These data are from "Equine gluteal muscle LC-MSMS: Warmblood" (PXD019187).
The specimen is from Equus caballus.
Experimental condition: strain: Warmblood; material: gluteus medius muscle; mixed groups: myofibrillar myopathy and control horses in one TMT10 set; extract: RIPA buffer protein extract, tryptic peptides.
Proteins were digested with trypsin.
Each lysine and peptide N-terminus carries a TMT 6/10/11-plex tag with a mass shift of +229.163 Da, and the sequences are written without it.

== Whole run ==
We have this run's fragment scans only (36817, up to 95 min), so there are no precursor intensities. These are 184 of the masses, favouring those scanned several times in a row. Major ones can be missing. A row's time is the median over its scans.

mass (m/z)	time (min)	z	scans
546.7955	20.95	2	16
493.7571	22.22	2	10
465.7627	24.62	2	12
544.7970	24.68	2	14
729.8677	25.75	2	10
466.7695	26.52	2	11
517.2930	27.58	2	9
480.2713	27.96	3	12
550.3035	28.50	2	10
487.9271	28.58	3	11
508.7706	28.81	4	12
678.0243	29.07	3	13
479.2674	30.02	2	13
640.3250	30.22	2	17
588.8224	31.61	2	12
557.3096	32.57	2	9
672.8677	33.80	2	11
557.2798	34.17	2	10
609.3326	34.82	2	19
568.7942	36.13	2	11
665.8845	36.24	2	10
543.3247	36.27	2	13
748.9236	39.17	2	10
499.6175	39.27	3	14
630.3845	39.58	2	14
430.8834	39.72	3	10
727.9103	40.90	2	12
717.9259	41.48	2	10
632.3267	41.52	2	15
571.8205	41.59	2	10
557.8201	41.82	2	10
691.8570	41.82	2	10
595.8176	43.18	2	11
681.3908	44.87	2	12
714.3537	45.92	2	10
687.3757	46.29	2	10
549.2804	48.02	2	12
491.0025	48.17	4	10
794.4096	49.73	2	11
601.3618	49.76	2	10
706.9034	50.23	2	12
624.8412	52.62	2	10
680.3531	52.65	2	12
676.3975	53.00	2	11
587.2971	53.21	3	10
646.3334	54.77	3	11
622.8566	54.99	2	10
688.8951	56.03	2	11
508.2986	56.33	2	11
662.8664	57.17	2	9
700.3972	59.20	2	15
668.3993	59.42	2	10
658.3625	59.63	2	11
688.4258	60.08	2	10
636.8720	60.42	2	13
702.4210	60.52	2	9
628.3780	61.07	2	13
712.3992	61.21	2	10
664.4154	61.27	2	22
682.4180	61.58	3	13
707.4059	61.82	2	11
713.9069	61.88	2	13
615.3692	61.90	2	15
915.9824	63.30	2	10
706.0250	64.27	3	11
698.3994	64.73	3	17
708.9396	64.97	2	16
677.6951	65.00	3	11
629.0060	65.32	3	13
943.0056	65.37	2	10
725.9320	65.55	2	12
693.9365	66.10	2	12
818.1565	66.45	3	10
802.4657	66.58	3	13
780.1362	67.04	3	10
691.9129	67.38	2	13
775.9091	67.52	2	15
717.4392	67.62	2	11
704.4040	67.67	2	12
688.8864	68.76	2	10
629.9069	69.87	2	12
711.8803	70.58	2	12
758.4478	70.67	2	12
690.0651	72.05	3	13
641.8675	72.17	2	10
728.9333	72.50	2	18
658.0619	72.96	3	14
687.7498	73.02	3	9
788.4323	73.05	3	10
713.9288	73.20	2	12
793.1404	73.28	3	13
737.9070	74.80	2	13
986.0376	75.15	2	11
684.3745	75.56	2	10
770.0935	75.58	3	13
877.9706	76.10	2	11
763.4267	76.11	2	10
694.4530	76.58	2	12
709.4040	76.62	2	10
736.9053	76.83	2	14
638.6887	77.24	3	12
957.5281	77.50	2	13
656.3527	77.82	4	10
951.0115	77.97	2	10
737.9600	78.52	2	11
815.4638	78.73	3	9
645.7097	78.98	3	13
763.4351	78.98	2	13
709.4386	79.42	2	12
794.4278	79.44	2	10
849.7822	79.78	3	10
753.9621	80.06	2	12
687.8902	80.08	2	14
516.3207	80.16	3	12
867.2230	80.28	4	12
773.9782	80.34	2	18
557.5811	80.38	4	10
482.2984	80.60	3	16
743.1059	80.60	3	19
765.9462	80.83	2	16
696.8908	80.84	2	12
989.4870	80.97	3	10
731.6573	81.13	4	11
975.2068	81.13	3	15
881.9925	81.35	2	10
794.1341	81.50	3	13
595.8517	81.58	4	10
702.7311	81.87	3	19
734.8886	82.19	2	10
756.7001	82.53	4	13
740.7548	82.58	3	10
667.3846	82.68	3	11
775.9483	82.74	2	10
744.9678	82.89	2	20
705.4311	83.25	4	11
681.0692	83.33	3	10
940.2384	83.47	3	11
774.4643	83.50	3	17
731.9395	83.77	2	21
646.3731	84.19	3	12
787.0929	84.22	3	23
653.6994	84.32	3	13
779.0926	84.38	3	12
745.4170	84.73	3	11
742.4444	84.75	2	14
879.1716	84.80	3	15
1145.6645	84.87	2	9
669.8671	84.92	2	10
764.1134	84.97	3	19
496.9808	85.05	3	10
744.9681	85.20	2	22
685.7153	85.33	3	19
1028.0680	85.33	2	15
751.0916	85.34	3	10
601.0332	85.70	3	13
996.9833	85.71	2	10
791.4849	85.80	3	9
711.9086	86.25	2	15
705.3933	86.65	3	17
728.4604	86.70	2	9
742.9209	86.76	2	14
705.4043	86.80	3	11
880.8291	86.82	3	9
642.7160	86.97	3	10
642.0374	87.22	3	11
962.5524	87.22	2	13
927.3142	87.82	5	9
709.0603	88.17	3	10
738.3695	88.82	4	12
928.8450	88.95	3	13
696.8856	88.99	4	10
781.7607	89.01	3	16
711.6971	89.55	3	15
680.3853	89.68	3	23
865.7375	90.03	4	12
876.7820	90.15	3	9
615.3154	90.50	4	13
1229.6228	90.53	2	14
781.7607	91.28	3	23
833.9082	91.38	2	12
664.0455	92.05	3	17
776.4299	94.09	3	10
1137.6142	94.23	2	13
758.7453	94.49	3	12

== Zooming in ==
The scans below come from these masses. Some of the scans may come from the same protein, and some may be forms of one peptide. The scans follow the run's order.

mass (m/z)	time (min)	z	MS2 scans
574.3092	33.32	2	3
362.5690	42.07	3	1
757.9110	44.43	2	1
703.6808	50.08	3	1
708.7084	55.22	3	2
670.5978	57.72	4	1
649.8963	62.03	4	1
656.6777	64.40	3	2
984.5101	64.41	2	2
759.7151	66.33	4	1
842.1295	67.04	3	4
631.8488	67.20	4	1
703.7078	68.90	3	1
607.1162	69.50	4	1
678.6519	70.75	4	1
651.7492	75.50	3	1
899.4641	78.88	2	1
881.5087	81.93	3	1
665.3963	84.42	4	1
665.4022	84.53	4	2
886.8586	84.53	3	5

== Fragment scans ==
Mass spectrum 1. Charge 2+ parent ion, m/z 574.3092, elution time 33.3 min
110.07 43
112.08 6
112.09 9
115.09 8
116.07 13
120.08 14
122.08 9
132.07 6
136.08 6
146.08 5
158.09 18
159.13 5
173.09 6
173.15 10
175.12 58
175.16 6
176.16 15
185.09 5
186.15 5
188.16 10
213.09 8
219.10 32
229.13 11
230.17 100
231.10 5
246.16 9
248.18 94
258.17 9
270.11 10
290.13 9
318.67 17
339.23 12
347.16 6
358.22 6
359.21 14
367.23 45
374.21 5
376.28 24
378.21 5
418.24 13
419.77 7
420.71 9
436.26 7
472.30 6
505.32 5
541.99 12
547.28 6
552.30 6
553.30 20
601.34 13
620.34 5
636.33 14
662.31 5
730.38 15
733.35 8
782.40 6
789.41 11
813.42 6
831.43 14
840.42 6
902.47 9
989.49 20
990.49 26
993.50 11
Ions assigned: y1+ 175.12 | y2+ 246.16 | y4+ 418.24 | y5+ 547.28 | y7+ 789.41 | b1+ 359.21 | b2+ 472.30 | b3+ 601.34 | b4+ 730.38 | b5+ 831.43 | b6+ 902.47 | y1-NH3+ 158.09 | y2-NH3+ 229.13 | b5-H2O+ 813.42 | Imm-R-NH3 112.09 | tag ion 230.17
First choice: ELEETAAR
Posterior probability: 0.99
Source protein: Titin (TTN, A0A5F5PKC5)

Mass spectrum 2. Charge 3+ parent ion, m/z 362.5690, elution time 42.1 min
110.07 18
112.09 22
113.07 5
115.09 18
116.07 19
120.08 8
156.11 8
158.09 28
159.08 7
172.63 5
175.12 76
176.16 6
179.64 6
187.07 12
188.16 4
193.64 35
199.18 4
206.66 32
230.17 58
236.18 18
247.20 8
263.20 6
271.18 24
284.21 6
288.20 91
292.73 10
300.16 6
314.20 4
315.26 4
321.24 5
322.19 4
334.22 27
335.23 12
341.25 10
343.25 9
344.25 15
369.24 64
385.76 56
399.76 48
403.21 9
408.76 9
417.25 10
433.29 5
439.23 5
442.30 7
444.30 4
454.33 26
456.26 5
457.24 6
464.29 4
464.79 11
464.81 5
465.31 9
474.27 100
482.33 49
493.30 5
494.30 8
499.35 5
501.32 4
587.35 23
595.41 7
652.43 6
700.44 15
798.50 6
Ions assigned: y1+ 175.12 | y2+ 288.20 | y3+ 417.25 | y4+ 474.27 | y5+ 587.35 | y6+ 700.44 | b1++ 193.64 | b2+ 499.35 | b4++ 335.23 | b5+ 798.50 | b5++ 399.76 | y1-NH3+ 158.09 | y2-NH3+ 271.18 | y4-H2O+ 456.26 | y4-NH3+ 457.24 | b2-NH3+ 482.33 | b3-NH3+ 595.41 | b4-NH3+ 652.43 | GE-CO internal 159.08 | GE internal 187.07 | IGE internal 300.16 | Imm-R-NH3 112.09 | tag ion 230.17
First choice: RLIGELR
Posterior probability: 0.99
Source protein: Titin (TTN, A0A5F5PKC5)

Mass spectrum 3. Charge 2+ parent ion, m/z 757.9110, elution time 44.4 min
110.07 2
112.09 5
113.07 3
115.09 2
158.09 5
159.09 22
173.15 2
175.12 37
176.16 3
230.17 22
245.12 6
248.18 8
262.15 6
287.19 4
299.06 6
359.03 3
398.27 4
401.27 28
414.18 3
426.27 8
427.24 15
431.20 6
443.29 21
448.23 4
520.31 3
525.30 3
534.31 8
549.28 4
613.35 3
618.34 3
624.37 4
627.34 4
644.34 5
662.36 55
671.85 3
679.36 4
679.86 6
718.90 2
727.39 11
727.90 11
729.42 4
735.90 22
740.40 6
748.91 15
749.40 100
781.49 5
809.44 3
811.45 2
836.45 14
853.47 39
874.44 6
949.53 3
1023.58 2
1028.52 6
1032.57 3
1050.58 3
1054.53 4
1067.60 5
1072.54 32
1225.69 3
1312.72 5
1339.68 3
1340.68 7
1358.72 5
Ions assigned: y1+ 175.12 | y2+ 262.15 | y3+ 448.23 | y4+ 549.28 | y5+ 662.36 | y7+ 874.44 | y9+ 1072.54 | b1+ 287.19 | b2+ 443.29 | b6+ 853.47 | b6++ 427.24 | b8+ 1067.60 | b8++ 534.31 | b9++ 627.34 | y1-NH3+ 158.09 | y2-NH3+ 245.12 | y3-NH3+ 431.20 | y9-H2O+ 1054.53 | b2-NH3+ 426.27 | b4-NH3+ 624.37 | b6-NH3+ 836.45 | b7-NH3+ 949.53 | b8-NH3+ 1050.58 | b8-H2O++ 525.30 | b9-H2O++ 618.34 | precursor-H2O++ 748.91 | precursor-NH3++ 749.40 | Imm-R-NH3 112.09 | Imm-W 159.09 | tag ion 230.17
First choice: GRPTPDITWSR
Posterior probability: 0.99
Source protein: Titin (TTN, A0A5F5PKC5)

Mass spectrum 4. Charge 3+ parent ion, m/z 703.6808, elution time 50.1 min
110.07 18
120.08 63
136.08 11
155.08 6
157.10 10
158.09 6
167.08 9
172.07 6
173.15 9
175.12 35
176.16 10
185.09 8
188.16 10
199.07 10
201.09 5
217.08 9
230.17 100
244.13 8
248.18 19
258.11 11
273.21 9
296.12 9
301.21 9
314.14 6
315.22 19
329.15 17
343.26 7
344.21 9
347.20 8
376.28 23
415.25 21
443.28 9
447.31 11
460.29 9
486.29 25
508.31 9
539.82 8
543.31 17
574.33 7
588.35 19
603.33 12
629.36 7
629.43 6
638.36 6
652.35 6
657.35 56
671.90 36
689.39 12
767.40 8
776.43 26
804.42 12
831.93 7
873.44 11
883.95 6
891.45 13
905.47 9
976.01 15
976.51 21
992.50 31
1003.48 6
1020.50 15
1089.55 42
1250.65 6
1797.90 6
Ions assigned: y1+ 175.12 | y3+ 347.20 | y4+ 460.29 | y6+ 588.35 | y7+ 689.39 | y8+ 776.43 | y9+ 905.47 | y10+ 992.50 | y11+ 1089.55 | b1+ 344.21 | b2+ 415.25 | b3+ 486.29 | b4+ 543.31 | b5+ 657.35 | b6+ 804.42 | b7+ 891.45 | b8+ 1020.50 | y1-NH3+ 158.09 | b7-H2O+ 873.44 | a5+ 629.36 | PS-CO internal 157.10 | PS-H2O internal 167.08 | GN internal 172.07 | PS internal 185.09 | SE-H2O internal 199.07 | SE internal 217.08 | SEP-H2O internal 296.12 | SEP internal 314.14 | Imm-F 120.08 | tag ion 230.17
First choice: NAAGNFSEPSESTGAITAR
Posterior probability: 0.99
Source protein: Titin (TTN, A0A5F5PKC5)

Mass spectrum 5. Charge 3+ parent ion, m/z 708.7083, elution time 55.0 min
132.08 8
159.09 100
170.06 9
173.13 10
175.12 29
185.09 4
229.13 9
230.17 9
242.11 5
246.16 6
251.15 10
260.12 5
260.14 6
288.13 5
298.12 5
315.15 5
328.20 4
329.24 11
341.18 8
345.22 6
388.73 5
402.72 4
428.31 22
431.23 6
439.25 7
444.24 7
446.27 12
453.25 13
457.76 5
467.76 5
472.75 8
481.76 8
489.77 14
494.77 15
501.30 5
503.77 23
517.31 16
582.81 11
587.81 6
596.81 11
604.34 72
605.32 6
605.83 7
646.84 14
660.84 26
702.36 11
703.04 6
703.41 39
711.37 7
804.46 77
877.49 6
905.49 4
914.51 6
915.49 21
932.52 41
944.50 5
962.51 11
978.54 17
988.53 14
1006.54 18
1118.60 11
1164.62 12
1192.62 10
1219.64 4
Ions assigned: y1+ 175.12 | y2+ 246.16 | y3+ 345.22 | y4+ 446.27 | y5+ 517.31 | y6+ 604.34 | y9+ 932.52 | y10+ 1118.60 | y11+ 1219.64 | b2+ 501.30 | b2++ 251.15 | b5++ 402.72 | b6+ 905.49 | b6++ 453.25 | b7+ 1006.54 | b7++ 503.77 | b8+ 1192.62 | b8++ 596.81 | b9++ 660.84 | b10++ 711.37 | y2-NH3+ 229.13 | y3-NH3+ 328.20 | y9-H2O+ 914.51 | y9-NH3+ 915.49 | y9-H2O++ 457.76 | b6-H2O++ 444.24 | b7-H2O+ 988.53 | b7-H2O++ 494.77 | b8-H2O++ 587.81 | b10-H2O++ 702.36 | a6+ 877.49 | a7+ 978.54 | a8+ 1164.62 | precursor-NH3+++ 703.04 | SAT-H2O internal 242.11 | SAT internal 260.12 | TW-CO internal 260.14 | TW internal 288.13 | WQ internal 315.15 | Imm-W 159.09 | tag ion 230.17
First choice: RDTTTTTWQTVSATVAR
Posterior probability: 0.99
Source protein: Titin (TTN, A0A5F5PKC5)

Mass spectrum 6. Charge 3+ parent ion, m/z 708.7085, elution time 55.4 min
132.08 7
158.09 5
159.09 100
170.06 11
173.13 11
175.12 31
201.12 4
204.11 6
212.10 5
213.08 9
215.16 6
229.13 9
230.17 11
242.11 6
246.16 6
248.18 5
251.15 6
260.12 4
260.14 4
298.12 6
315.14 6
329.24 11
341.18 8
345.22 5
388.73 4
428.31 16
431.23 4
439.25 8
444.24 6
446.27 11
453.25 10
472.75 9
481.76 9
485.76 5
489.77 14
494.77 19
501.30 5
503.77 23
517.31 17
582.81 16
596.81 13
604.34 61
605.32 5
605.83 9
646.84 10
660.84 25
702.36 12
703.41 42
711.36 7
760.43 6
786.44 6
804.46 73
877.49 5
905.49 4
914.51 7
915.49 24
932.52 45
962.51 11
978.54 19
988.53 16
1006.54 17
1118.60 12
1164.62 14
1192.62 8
Same precursor as scan 5 and at about the same time. The peaks in common include that scan's y1+, y2+, y3+, y4+, y5+, y6+, y9+ and y10+.
Ions assigned: y1+ 175.12 | y2+ 246.16 | y3+ 345.22 | y4+ 446.27 | y5+ 517.31 | y6+ 604.34 | y9+ 932.52 | y10+ 1118.60 | b2+ 501.30 | b2++ 251.15 | b6+ 905.49 | b6++ 453.25 | b7+ 1006.54 | b7++ 503.77 | b8+ 1192.62 | b8++ 596.81 | b9++ 660.84 | b10++ 711.36 | y1-NH3+ 158.09 | y2-NH3+ 229.13 | y9-H2O+ 914.51 | y9-NH3+ 915.49 | b6-H2O++ 444.24 | b7-H2O+ 988.53 | b7-H2O++ 494.77 | b10-H2O++ 702.36 | a6+ 877.49 | a7+ 978.54 | a8+ 1164.62 | TV-CO internal 173.13 | TV internal 201.12 | SAT-H2O internal 242.11 | SAT internal 260.12 | WQ internal 315.14 | Imm-W 159.09 | tag ion 230.17
First choice: RDTTTTTWQTVSATVAR
Posterior probability: 0.99
Source protein: Titin (TTN, A0A5F5PKC5)

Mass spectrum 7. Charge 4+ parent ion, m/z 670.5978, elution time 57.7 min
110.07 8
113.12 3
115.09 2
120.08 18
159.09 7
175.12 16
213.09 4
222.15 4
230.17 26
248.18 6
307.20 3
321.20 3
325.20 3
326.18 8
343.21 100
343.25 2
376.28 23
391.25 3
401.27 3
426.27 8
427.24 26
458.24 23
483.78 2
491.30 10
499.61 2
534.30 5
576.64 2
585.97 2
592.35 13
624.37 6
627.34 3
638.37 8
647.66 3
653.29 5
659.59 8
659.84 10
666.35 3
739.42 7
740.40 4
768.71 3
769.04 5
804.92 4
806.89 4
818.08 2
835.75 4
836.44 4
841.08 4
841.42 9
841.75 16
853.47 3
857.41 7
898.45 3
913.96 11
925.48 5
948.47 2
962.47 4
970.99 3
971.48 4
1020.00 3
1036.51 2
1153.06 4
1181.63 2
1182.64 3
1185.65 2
Relative to scan 3, the neutral mass is about 1164.55 Da heavier. Shared peaks include that scan's b6+, b6++, b8++ and b9++.
Ions assigned: y1+ 376.28 | y2+ 491.30 | y3+ 592.35 | y4+ 739.42 | y6+ 925.48 | y11++ 806.89 | y12++ 857.41 | y13++ 913.96 | y14++ 971.48 | y15++ 1020.00 | b2++ 222.15 | b4++ 321.20 | b6+ 853.47 | b6++ 427.24 | b7++ 483.78 | b8++ 534.30 | b9++ 627.34 | b11+++ 499.61 | b15++ 970.99 | b15+++ 647.66 | b18+++ 768.71 | y7-H2O+ 1036.51 | b2-NH3+ 426.27 | b4-NH3+ 624.37 | b6-NH3+ 836.44 | b11-NH3++ 740.40 | b12-NH3++ 804.92 | b15-NH3++ 962.47 | precursor-NH3++++ 666.35 | PD internal 213.09 | Imm-F 120.08 | Imm-W 159.09 | tag ion 230.17 | b18+++ isotope 769.04
First choice: GRPTPDITWSREEGEFTDK
Posterior probability: 0.99
Source protein: Titin (TTN, A0A5F5PKC5)

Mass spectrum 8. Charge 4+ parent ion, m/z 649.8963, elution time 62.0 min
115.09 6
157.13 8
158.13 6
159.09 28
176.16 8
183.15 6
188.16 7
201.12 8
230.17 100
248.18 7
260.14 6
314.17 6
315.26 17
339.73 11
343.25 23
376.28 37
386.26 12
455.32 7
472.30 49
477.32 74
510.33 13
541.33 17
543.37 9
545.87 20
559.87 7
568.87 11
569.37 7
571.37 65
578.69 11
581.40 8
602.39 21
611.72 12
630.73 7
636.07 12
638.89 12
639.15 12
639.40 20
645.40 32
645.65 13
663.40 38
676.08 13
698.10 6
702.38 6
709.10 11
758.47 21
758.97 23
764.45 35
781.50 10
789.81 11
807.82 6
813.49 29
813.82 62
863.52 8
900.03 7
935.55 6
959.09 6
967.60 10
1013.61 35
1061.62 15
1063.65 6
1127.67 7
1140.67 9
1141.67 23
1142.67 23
Ions assigned: y1+ 376.28 | y2+ 477.32 | y3+ 663.40 | y4+ 764.45 | y5+ 863.52 | y7+ 1061.62 | y9++ 758.47 | y14++ 1013.61 | y14+++ 676.08 | y15+++ 709.10 | y16++ 1127.67 | b1+ 343.25 | b2+ 472.30 | b3+ 571.37 | b5+ 781.50 | b8++ 541.33 | b12+++ 578.69 | b13+++ 611.72 | b14++ 967.60 | b14+++ 645.40 | y12-NH3++ 900.03 | b8-H2O+ 1063.65 | b14-NH3++ 959.09 | a1+ 315.26 | a3+ 543.37 | precursor-NH3++++ 645.65 | IS internal 201.12 | PK internal 455.32 | Imm-W 159.09 | tag ion 230.17 | y9++ isotope 758.97
First choice: IEVPISGRPKPTVTWTK
Posterior probability: 0.99
Source protein: Titin (TTN, A0A5F5PKC5)

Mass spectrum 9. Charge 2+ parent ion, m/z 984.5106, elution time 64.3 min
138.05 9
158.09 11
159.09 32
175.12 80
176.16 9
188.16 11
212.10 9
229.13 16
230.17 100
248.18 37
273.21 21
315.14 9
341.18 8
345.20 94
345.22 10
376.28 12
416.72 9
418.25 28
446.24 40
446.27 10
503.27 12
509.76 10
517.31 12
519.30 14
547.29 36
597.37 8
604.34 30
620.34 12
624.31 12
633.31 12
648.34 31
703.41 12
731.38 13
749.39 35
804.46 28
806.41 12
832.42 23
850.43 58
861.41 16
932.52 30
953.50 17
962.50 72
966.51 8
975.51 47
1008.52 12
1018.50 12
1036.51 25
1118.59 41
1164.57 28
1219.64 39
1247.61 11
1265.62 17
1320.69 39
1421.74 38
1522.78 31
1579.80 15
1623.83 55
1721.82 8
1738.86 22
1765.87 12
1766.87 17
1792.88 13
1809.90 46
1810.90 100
Relative to scan 5, this peptide measures about 156.10 Da lighter. Recurring here: scan 5's y1+, y3+, y4+, y5+, y6+, y9+, y10+ and y11+. Shifted by that mass: that scan's b2+ to 345.20 (b1+ here), b6+ to 749.39 (b5+ here), b7+ to 850.43 (b6+ here), b8+ to 1036.51 (b7+ here).
Ions assigned: y1+ 175.12 | y3+ 345.22 | y4+ 446.27 | y5+ 517.31 | y6+ 604.34 | y7+ 703.41 | y8+ 804.46 | y9+ 932.52 | y10+ 1118.59 | y11+ 1219.64 | y12+ 1320.69 | y13+ 1421.74 | b1+ 345.20 | b2+ 446.24 | b3+ 547.29 | b4+ 648.34 | b5+ 749.39 | b6+ 850.43 | b7+ 1036.51 | b8+ 1164.57 | b9+ 1265.62 | y1-NH3+ 158.09 | y2-NH3+ 229.13 | b5-H2O+ 731.38 | b6-H2O+ 832.42 | b7-H2O+ 1018.50 | b9-H2O+ 1247.61 | a2+ 418.25 | a3+ 519.30 | a4+ 620.34 | a7+ 1008.52 | precursor-H2O++ 975.51 | WQ internal 315.14 | Imm-W 159.09 | tag ion 230.17
First choice: DTTTTTWQTVSATVAR
Posterior probability: 0.99
Source protein: Titin (TTN, A0A5F5PKC5)

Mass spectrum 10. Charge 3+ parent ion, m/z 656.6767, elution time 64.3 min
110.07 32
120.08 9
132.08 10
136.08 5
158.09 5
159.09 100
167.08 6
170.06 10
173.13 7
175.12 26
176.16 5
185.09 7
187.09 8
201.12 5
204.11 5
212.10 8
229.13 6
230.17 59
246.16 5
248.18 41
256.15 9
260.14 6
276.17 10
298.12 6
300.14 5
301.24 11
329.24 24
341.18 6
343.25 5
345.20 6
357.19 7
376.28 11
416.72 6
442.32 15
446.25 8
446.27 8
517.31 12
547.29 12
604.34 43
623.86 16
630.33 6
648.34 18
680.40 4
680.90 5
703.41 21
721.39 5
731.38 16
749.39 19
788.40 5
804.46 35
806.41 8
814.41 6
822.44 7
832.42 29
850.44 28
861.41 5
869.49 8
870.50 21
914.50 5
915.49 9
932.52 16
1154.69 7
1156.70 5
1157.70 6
Same neutral mass as scan 9, in a different charge state and at about the same time. The peaks in common include scan 9's b6+, y1+, y4+, y5+, y6+, y7+, y8+ and y9+.
Ions assigned: y1+ 175.12 | y2+ 246.16 | y4+ 446.27 | y5+ 517.31 | y6+ 604.34 | y7+ 703.41 | y8+ 804.46 | y9+ 932.52 | b1+ 345.20 | b2+ 446.25 | b3+ 547.29 | b4+ 648.34 | b5+ 749.39 | b6+ 850.44 | y1-NH3+ 158.09 | y2-NH3+ 229.13 | y9-H2O+ 914.50 | y9-NH3+ 915.49 | b4-H2O+ 630.33 | b5-H2O+ 731.38 | b6-H2O+ 832.42 | a5+ 721.39 | a6+ 822.44 | TV-CO internal 173.13 | TV internal 201.12 | Imm-W 159.09 | tag ion 230.17
First choice: DTTTTTWQTVSATVAR
Posterior probability: 0.99
Source protein: Titin (TTN, A0A5F5PKC5)

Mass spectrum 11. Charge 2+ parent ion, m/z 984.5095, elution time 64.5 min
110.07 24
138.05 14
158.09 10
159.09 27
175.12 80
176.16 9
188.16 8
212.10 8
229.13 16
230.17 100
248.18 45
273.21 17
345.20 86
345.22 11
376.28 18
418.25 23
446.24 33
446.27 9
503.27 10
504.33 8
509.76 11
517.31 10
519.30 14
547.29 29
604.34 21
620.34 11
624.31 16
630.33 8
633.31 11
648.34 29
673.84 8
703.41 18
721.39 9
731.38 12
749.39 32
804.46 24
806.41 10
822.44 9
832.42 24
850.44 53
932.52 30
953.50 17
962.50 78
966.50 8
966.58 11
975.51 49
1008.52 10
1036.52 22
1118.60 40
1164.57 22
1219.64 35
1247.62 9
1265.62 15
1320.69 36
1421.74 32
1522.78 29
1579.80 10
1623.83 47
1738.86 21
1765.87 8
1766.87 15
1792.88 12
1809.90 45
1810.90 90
Same precursor as scan 9 and at about the same time. Shared peaks include that scan's y6+, y7+, y8+, y9+, y10+, y11+, y12+ and y13+.
Ions assigned: y1+ 175.12 | y3+ 345.22 | y4+ 446.27 | y5+ 517.31 | y6+ 604.34 | y7+ 703.41 | y8+ 804.46 | y9+ 932.52 | y10+ 1118.60 | y11+ 1219.64 | y12+ 1320.69 | y13+ 1421.74 | b1+ 345.20 | b2+ 446.24 | b3+ 547.29 | b4+ 648.34 | b5+ 749.39 | b6+ 850.44 | b7+ 1036.52 | b8+ 1164.57 | b9+ 1265.62 | y1-NH3+ 158.09 | y2-NH3+ 229.13 | b4-H2O+ 630.33 | b5-H2O+ 731.38 | b6-H2O+ 832.42 | b9-H2O+ 1247.62 | a2+ 418.25 | a3+ 519.30 | a4+ 620.34 | a5+ 721.39 | a6+ 822.44 | a7+ 1008.52 | precursor-H2O++ 975.51 | Imm-W 159.09 | tag ion 230.17
First choice: DTTTTTWQTVSATVAR
Posterior probability: 0.99
Source protein: Titin (TTN, A0A5F5PKC5)

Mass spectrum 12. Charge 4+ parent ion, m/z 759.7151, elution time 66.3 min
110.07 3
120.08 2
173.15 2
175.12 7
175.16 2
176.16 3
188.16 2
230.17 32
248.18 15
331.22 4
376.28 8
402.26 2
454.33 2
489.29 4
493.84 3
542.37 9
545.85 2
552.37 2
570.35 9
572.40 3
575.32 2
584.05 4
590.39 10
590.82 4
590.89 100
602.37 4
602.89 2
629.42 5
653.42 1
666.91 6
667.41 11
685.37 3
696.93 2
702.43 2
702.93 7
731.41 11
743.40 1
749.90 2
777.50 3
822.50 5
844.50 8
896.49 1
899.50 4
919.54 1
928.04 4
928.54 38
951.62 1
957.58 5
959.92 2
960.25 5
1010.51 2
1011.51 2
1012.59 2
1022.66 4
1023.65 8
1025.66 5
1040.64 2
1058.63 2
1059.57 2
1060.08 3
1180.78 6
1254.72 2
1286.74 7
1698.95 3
Ions assigned: y1+ 376.28 | y3+ 572.40 | y4+ 629.42 | y5++ 493.84 | y6++ 542.37 | y7+ 1180.78 | y7++ 590.89 | y9++ 696.93 | y10+++ 584.05 | b1+ 331.22 | b2+ 402.26 | b3+ 489.29 | b4+ 602.37 | b5+ 731.41 | b6+ 844.50 | b7+ 957.58 | b8+ 1058.63 | b10+ 1286.74 | b11++ 822.50 | b13++ 928.54 | b13-H2O++ 919.54 | PPK internal 552.37 | DKP internal 570.35 | DKPD internal 685.37 | tag ion 230.17
First choice: TASIEIITLDKPDPPKGPVK
Posterior probability: 0.99
Source protein: Titin (TTN, A0A5F5PKC5)

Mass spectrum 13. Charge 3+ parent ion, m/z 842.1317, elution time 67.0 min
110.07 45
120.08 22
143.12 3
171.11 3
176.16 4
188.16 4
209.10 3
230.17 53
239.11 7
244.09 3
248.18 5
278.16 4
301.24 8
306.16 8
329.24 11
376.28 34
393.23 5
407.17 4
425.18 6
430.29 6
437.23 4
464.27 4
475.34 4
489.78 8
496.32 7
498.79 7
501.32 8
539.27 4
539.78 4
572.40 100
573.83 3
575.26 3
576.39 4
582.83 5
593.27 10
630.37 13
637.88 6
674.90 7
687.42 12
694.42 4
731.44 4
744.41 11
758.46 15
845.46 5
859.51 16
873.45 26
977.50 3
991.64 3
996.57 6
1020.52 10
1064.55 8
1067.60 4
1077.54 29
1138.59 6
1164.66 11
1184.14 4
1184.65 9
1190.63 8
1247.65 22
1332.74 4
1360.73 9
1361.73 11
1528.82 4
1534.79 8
Ions assigned: y1+ 376.28 | y2+ 475.34 | y3+ 572.40 | y4+ 687.42 | y5+ 758.46 | y6+ 859.51 | y7+ 996.57 | y7++ 498.79 | y8+ 1067.60 | y9+ 1164.66 | y9++ 582.83 | b1+ 329.24 | b2+ 430.29 | b3+ 501.32 | b4+ 630.37 | b5+ 744.41 | b6+ 873.45 | b7+ 1020.52 | b8+ 1077.54 | b9+ 1190.63 | b10+ 1247.65 | b11+ 1360.73 | b13+ 1528.82 | y7-H2O++ 489.78 | y9-H2O++ 573.83 | a1+ 301.24 | a6+ 845.46 | a11+ 1332.74 | GI-CO internal 143.12 | GI internal 171.11 | AH internal 209.10 | HT internal 239.11 | EN internal 244.09 | PAH internal 306.16 | HTAD internal 425.18 | PAHTAD internal 593.27 | Imm-H 110.07 | Imm-F 120.08 | tag ion 230.17 | b11+ isotope 1361.73
First choice: VTAENEFGIGLPAHTADPVK
Posterior probability: 0.99
Source protein: Titin (TTN, A0A5F5PKC5)

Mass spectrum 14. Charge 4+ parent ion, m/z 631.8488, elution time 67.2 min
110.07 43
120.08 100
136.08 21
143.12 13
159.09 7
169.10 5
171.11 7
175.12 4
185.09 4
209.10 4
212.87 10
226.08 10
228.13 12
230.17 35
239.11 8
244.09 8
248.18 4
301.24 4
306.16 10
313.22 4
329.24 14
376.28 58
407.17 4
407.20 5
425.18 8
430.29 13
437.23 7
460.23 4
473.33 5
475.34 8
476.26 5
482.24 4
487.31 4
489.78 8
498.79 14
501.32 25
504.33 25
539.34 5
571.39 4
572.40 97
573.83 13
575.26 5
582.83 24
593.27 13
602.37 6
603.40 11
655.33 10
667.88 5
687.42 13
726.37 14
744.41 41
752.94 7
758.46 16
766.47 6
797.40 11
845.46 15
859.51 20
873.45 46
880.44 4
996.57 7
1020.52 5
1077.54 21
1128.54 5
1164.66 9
Same neutral mass as scan 13, in a different charge state and at about the same time. Recurring here: that scan's y3+, y4+, y5+, y6+, y7+, y7++, y9+ and y9++.
Ions assigned: y1+ 376.28 | y2+ 475.34 | y3+ 572.40 | y4+ 687.42 | y5+ 758.46 | y6+ 859.51 | y7+ 996.57 | y7++ 498.79 | y9+ 1164.66 | y9++ 582.83 | y11++ 667.88 | y13++ 752.94 | b1+ 329.24 | b2+ 430.29 | b3+ 501.32 | b5+ 744.41 | b6+ 873.45 | b7+ 1020.52 | b8+ 1077.54 | y7-H2O++ 489.78 | y9-H2O++ 573.83 | a1+ 301.24 | a3+ 473.33 | a6+ 845.46 | GI-CO internal 143.12 | PA internal 169.10 | GI internal 171.11 | AH internal 209.10 | EN-H2O internal 226.08 | GIG internal 228.13 | HT internal 239.11 | EN internal 244.09 | PAH internal 306.16 | PAHT internal 407.20 | HTAD internal 425.18 | PAHTAD internal 593.27 | Imm-H 110.07 | Imm-F 120.08 | tag ion 230.17
First choice: VTAENEFGIGLPAHTADPVK
Posterior probability: 0.99
Source protein: Titin (TTN, A0A5F5PKC5)
Probably co-isolated: YFDAATTEYVQK, 3+, precursor 632.00. Ions: y2+ 504.33 | y3+ 603.40 | b3+ 655.33 | b4+ 726.37 | y4+ 766.47 | b5+ 797.40 | b8+ 1128.54

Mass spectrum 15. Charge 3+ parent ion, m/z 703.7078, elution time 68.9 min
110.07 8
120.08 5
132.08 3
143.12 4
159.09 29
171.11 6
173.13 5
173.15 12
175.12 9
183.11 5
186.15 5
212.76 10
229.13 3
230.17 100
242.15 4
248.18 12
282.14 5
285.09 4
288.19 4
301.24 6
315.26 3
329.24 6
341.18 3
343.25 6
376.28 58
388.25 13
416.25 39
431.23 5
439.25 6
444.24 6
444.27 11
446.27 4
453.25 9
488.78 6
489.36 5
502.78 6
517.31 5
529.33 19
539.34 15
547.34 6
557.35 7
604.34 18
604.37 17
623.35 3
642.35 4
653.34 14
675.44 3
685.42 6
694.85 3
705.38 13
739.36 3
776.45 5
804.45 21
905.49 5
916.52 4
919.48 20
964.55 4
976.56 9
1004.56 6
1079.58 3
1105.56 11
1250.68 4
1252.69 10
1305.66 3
Ions assigned: y1+ 175.12 | y4+ 446.27 | y5+ 517.31 | y6+ 604.34 | y9+ 919.48 | y10+ 1105.56 | b6+ 905.49 | b6++ 453.25 | b7+ 1004.56 | b7++ 502.78 | b9+ 1305.66 | b9++ 653.34 | y2-NH3+ 229.13 | b2-H2O++ 242.15 | b6-H2O++ 444.24 | b10-H2O++ 694.85 | a7+ 976.56 | Imm-W 159.09 | tag ion 230.17
First choice: RDTTTTVWDTVSATVAR
Posterior probability: 0.99
Source protein: Titin (TTN, A0A5F5PKC5)

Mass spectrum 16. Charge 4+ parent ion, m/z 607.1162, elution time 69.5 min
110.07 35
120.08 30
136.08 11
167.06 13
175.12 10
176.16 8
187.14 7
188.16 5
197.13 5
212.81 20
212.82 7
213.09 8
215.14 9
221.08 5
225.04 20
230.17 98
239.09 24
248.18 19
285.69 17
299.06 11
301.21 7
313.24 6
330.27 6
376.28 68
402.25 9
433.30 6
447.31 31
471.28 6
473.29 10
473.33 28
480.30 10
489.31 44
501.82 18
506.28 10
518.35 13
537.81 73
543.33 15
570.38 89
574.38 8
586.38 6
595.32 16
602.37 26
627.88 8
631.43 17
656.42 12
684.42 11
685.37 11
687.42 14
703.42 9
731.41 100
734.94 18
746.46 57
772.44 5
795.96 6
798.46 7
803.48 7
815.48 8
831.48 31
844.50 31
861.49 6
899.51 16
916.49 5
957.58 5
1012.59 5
Relative to scan 12, the neutral mass is about 610.40 Da lighter. Recurring here: scan 12's b2+, b4+, b5+, b6+, b7+ and y1+. Moved by the same mass, divided by the ion's charge: that scan's y7+ to 570.38 (y3+ here), y7++ to 285.69 (y3++ here).
Ions assigned: y1+ 376.28 | y2+ 473.33 | y3+ 570.38 | y3++ 285.69 | y7++ 627.88 | y8++ 684.42 | y9++ 734.94 | b2+ 402.25 | b4+ 602.37 | b5+ 731.41 | b6+ 844.50 | b7+ 957.58 | b3-H2O+ 471.28 | a4+ 574.38 | a5+ 703.42 | LDK internal 586.38 | DKPD internal 685.37 | TLDK internal 687.42 | tag ion 230.17
First choice: TASIEIITLDKPDPPK
Posterior probability: 0.99
Source protein: Titin (TTN, A0A5F5PKC5)

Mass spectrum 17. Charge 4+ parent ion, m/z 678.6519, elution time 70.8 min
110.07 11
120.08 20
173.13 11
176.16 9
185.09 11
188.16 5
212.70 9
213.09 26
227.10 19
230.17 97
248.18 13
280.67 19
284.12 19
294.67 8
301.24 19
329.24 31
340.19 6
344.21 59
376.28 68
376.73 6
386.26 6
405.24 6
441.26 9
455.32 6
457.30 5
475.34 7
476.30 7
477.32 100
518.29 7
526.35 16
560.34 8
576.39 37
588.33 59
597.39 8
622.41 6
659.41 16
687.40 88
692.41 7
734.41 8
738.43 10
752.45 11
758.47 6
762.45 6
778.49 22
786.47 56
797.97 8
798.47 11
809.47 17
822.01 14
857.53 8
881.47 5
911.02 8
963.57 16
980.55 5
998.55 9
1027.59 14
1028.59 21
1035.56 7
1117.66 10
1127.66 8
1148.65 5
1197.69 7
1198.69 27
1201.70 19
Ions assigned: y1+ 376.28 | y2+ 477.32 | y3+ 576.39 | y5+ 778.49 | y8+ 1117.66 | y11++ 822.01 | y12++ 857.53 | y14++ 963.57 | b1+ 344.21 | b2+ 441.26 | b3+ 588.33 | b4+ 687.40 | b5+ 786.47 | b7+ 998.55 | b10++ 762.45 | b11++ 797.97 | b13++ 911.02 | y17-NH3++ 1127.66 | b7-H2O+ 980.55 | a3+ 560.34 | a4+ 659.41 | a5+ 758.47 | PD-CO internal 185.09 | PD internal 213.09 | PE internal 227.10 | PDA internal 284.12 | PEI internal 340.19 | PK internal 455.32 | APK internal 526.35 | APKA internal 597.39 | PDAPK internal 738.43 | PKAPE internal 752.45 | PDAPKA internal 809.47 | Imm-F 120.08 | tag ion 230.17 | b11++ isotope 798.47
First choice: NPFVVPDAPKAPEITTVTK
Posterior probability: 0.99
Source protein: Titin (TTN, A0A5F5PKC5)

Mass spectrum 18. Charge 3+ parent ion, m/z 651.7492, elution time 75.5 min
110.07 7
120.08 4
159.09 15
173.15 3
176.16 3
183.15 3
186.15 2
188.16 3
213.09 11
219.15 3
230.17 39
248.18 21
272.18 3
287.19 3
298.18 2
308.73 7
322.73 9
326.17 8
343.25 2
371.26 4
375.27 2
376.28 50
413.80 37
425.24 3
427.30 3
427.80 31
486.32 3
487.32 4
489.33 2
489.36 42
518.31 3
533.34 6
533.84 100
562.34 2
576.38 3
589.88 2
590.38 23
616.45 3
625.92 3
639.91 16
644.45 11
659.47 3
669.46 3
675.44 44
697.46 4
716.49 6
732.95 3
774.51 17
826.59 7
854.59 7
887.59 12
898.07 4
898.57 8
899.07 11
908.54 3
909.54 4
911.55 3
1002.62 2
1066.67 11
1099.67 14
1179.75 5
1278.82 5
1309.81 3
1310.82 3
Ions assigned: y1+ 376.28 | y2+ 489.36 | y3+ 675.44 | y4+ 774.51 | y5+ 887.59 | y6+ 1002.62 | y7+ 1099.67 | y9+ 1309.81 | b1+ 287.19 | b2+ 644.45 | b2++ 322.73 | b3++ 371.26 | b4+ 854.59 | b4++ 427.80 | b6+ 1066.67 | b6++ 533.84 | b7+ 1179.75 | b7++ 590.38 | b8+ 1278.82 | b8++ 639.91 | b9++ 732.95 | a2+ 616.45 | a4+ 826.59 | PD internal 213.09 | IPD internal 326.17 | PDIV internal 425.24 | Imm-W 159.09 | tag ion 230.17 | y9+ isotope 1310.82
First choice: GKPIPDIVWLK
Posterior probability: 0.99
Source protein: Titin (TTN, A0A5F5PKC5)

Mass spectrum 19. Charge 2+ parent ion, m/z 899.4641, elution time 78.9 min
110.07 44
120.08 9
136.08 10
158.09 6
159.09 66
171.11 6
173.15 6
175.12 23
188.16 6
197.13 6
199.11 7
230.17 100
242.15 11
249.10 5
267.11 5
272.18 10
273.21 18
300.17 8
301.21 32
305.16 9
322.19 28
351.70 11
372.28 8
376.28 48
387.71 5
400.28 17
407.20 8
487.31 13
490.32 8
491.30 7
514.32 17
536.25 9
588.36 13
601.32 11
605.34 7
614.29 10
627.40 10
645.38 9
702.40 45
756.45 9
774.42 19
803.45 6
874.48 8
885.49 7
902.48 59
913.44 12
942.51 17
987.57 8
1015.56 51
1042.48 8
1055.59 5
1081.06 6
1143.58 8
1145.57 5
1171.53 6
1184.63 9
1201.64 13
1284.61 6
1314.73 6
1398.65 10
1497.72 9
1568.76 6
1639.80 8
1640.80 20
Ions assigned: y1+ 175.12 | y2+ 322.19 | y4+ 614.29 | y7+ 913.44 | y8+ 1042.48 | y9+ 1171.53 | y10+ 1284.61 | y11+ 1398.65 | y12+ 1497.72 | b1+ 301.21 | b2+ 400.28 | b3+ 514.32 | b4+ 627.40 | b5+ 756.45 | b6+ 885.49 | b7+ 942.51 | b8+ 1055.59 | b9+ 1184.63 | y1-NH3+ 158.09 | y2-NH3+ 305.16 | a1+ 273.21 | a2+ 372.28 | Imm-F 120.08 | Imm-Y 136.08 | tag ion 230.17
First choice: AVNLEEGIEYEFR
Posterior probability: 0.99
Source protein: Titin (TTN, A0A5F5PKC5)
Probably co-isolated: TGVTGEQIWLQINEPTPNDK, 3+, precursor 900.15. Ions: y1+ 376.28 | b3+ 487.31 | y2+ 491.30 | b4+ 588.36 | y3+ 605.34 | b5+ 645.38 | y4+ 702.40 | b6+ 774.42 | y5+ 803.45 | b7+ 902.48 | b8+ 1015.56 | y8+ 1143.58 | b9+ 1201.64 | b10+ 1314.73

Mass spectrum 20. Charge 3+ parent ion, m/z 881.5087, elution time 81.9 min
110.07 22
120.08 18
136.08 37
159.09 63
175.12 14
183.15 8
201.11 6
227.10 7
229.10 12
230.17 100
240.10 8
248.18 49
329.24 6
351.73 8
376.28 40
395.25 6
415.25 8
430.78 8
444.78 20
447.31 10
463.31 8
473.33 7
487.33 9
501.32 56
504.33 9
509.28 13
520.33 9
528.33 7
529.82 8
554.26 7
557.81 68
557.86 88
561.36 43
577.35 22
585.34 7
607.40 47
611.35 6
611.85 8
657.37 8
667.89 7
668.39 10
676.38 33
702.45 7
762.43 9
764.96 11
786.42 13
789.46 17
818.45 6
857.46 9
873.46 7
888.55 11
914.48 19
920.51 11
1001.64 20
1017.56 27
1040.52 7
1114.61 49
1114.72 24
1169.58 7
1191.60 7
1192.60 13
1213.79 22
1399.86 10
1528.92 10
Ions assigned: y1+ 376.28 | y2+ 447.31 | y3+ 504.33 | y4+ 561.36 | y5+ 676.38 | y7+ 920.51 | y8+ 1017.56 | y8++ 509.28 | y9+ 1114.61 | y9++ 557.81 | b2+ 702.45 | b2++ 351.73 | b3++ 395.25 | b4+ 888.55 | b4++ 444.78 | b5+ 1001.64 | b5++ 501.32 | b6+ 1114.72 | b6++ 557.86 | b7+ 1213.79 | b7++ 607.40 | b8+ 1399.86 | b9+ 1528.92 | b9++ 764.96 | PM-CO internal 201.11 | EP internal 227.10 | PM internal 229.10 | PPMID internal 554.26 | Imm-W 159.09 | tag ion 230.17
First choice: KDSVILVWEPPMIDGGAK
Posterior probability: 0.99
Source protein: Titin (TTN, A0A5F5PKC5)

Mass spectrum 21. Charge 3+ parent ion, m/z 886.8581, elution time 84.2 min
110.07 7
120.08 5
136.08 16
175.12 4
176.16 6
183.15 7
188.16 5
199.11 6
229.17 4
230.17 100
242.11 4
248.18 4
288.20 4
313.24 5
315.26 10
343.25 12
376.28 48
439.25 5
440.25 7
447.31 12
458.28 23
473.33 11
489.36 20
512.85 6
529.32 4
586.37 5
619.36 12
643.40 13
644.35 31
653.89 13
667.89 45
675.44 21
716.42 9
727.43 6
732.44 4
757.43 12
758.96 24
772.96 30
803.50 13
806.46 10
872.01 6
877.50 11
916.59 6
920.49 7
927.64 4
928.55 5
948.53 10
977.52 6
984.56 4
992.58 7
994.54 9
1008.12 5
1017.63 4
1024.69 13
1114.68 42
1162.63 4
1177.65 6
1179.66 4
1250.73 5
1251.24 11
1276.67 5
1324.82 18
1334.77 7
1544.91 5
Ions assigned: y1+ 376.28 | y2+ 489.36 | y3+ 675.44 | y4+ 803.50 | y5+ 916.59 | y6+ 1017.63 | y7+ 1114.68 | y9+ 1324.82 | y13++ 1008.12 | b1+ 343.25 | b2+ 458.28 | b3+ 529.32 | b4+ 644.35 | b5+ 757.43 | b6+ 920.49 | b7+ 977.52 | b8+ 1334.77 | b8++ 667.89 | b9++ 716.42 | b10+ 1544.91 | b10++ 772.96 | b12++ 872.01 | b13++ 928.55 | b14++ 992.58 | a1+ 315.26 | PT internal 199.11 | PTIQ internal 440.25 | Imm-Y 136.08 | tag ion 230.17
First choice: IDADIYGKPIPTIQWIK
Posterior probability: 0.99
Source protein: Titin (TTN, A0A5F5PKC5)

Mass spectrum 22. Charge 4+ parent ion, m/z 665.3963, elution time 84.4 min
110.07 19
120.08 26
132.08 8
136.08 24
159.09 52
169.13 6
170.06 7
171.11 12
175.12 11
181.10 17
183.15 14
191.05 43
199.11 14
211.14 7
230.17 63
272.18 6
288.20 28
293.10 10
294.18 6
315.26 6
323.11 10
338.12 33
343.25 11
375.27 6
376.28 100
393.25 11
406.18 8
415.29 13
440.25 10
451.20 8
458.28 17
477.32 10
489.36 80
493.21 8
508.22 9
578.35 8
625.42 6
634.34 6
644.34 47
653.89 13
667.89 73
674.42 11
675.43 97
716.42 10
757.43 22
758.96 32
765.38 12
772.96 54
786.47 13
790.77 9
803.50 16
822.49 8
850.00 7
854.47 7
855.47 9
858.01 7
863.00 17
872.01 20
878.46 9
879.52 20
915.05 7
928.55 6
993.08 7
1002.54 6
The same neutral mass as scan 21, at another charge and at about the same time. Shared peaks include scan 21's b8++, b9++, b10++, b12++, b13++, y1+, y2+ and y4+.
Ions assigned: y1+ 376.28 | y2+ 489.36 | y4+ 803.50 | b1+ 343.25 | b2+ 458.28 | b4+ 644.34 | b5+ 757.43 | b8++ 667.89 | b9++ 716.42 | b10++ 772.96 | b12++ 872.01 | b13++ 928.55 | y4-NH3+ 786.47 | b12-H2O++ 863.00 | a1+ 315.26 | PT-CO internal 171.11 | PT-H2O internal 181.10 | PI-CO internal 183.15 | PT internal 199.11 | PI internal 211.14 | GK internal 415.29 | PTIQ internal 440.25 | YGK internal 578.35 | GKPI internal 625.42 | Imm-Y 136.08 | Imm-W 159.09 | tag ion 230.17
First choice: IDADIYGKPIPTIQWIK
Posterior probability: 0.99
Source protein: Titin (TTN, A0A5F5PKC5)

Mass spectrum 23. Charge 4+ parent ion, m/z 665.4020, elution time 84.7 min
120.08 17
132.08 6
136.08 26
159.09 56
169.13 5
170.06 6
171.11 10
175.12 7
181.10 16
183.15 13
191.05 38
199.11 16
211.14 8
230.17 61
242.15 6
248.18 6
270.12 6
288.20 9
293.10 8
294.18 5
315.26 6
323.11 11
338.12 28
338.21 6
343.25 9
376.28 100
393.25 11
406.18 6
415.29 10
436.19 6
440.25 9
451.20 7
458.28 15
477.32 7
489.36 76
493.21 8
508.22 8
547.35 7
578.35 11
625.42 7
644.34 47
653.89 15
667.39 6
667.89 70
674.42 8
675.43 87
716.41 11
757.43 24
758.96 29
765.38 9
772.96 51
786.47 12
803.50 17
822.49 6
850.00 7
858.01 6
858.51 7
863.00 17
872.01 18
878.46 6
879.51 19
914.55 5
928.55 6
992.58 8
The same precursor as scan 22 and at about the same time. Recurring here: scan 22's b8++, b9++, b10++, b12++, b13++, y1+, y2+ and y4+.
Ions assigned: y1+ 376.28 | y2+ 489.36 | y4+ 803.50 | b1+ 343.25 | b2+ 458.28 | b4+ 644.34 | b5+ 757.43 | b8++ 667.89 | b9++ 716.41 | b10++ 772.96 | b12++ 872.01 | b13++ 928.55 | b14++ 992.58 | y4-NH3+ 786.47 | b12-H2O++ 863.00 | a1+ 315.26 | PT-CO internal 171.11 | PT-H2O internal 181.10 | PI-CO internal 183.15 | PT internal 199.11 | PI internal 211.14 | IQ internal 242.15 | GK internal 415.29 | PTIQ internal 440.25 | YGK internal 578.35 | GKPI internal 625.42 | Imm-Y 136.08 | Imm-W 159.09 | tag ion 230.17
First choice: IDADIYGKPIPTIQWIK
Posterior probability: 0.99
Source protein: Titin (TTN, A0A5F5PKC5)

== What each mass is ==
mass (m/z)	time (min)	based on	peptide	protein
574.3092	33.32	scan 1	ELEETAAR	TTN
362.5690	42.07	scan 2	RLIGELR	TTN
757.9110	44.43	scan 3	GRPTPDITWSR	TTN
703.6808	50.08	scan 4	NAAGNFSEPSESTGAITAR	TTN
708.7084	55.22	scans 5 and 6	RDTTTTTWQTVSATVAR	TTN
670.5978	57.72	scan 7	GRPTPDITWSREEGEFTDK	TTN
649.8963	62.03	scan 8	IEVPISGRPKPTVTWTK	TTN
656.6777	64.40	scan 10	DTTTTTWQTVSATVAR	TTN
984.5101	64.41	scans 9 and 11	DTTTTTWQTVSATVAR	TTN
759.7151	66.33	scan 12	TASIEIITLDKPDPPKGPVK	TTN
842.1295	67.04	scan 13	VTAENEFGIGLPAHTADPVK	TTN
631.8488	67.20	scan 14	VTAENEFGIGLPAHTADPVK	TTN
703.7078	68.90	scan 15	RDTTTTVWDTVSATVAR	TTN
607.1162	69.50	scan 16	TASIEIITLDKPDPPK	TTN
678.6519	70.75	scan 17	NPFVVPDAPKAPEITTVTK	TTN
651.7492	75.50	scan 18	GKPIPDIVWLK	TTN
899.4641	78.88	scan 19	AVNLEEGIEYEFR	TTN
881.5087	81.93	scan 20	KDSVILVWEPPMIDGGAK	TTN
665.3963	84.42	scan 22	IDADIYGKPIPTIQWIK	TTN
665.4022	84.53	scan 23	IDADIYGKPIPTIQWIK	TTN
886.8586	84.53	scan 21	IDADIYGKPIPTIQWIK	TTN

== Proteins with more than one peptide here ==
- Scans 1, 2, 3, 4, 5, 6, 7, 8, 9, 10, 11, 12, 13, 14, 15, 16, 17, 18, 19, 20, 21, 22 and 23: 17 peptides of Titin (TTN, A0A5F5PKC5). These scans cover residues 23453-23469, 23622-23640, 23679-23685, 23997-24016, 24139-24155, 24202-24221, 24253-24269, 24374-24386, 24940-24958, 25019-25036, 25335-25351, 25571-25589, 25623-25633 and 25637-25644 of its 34359 residues.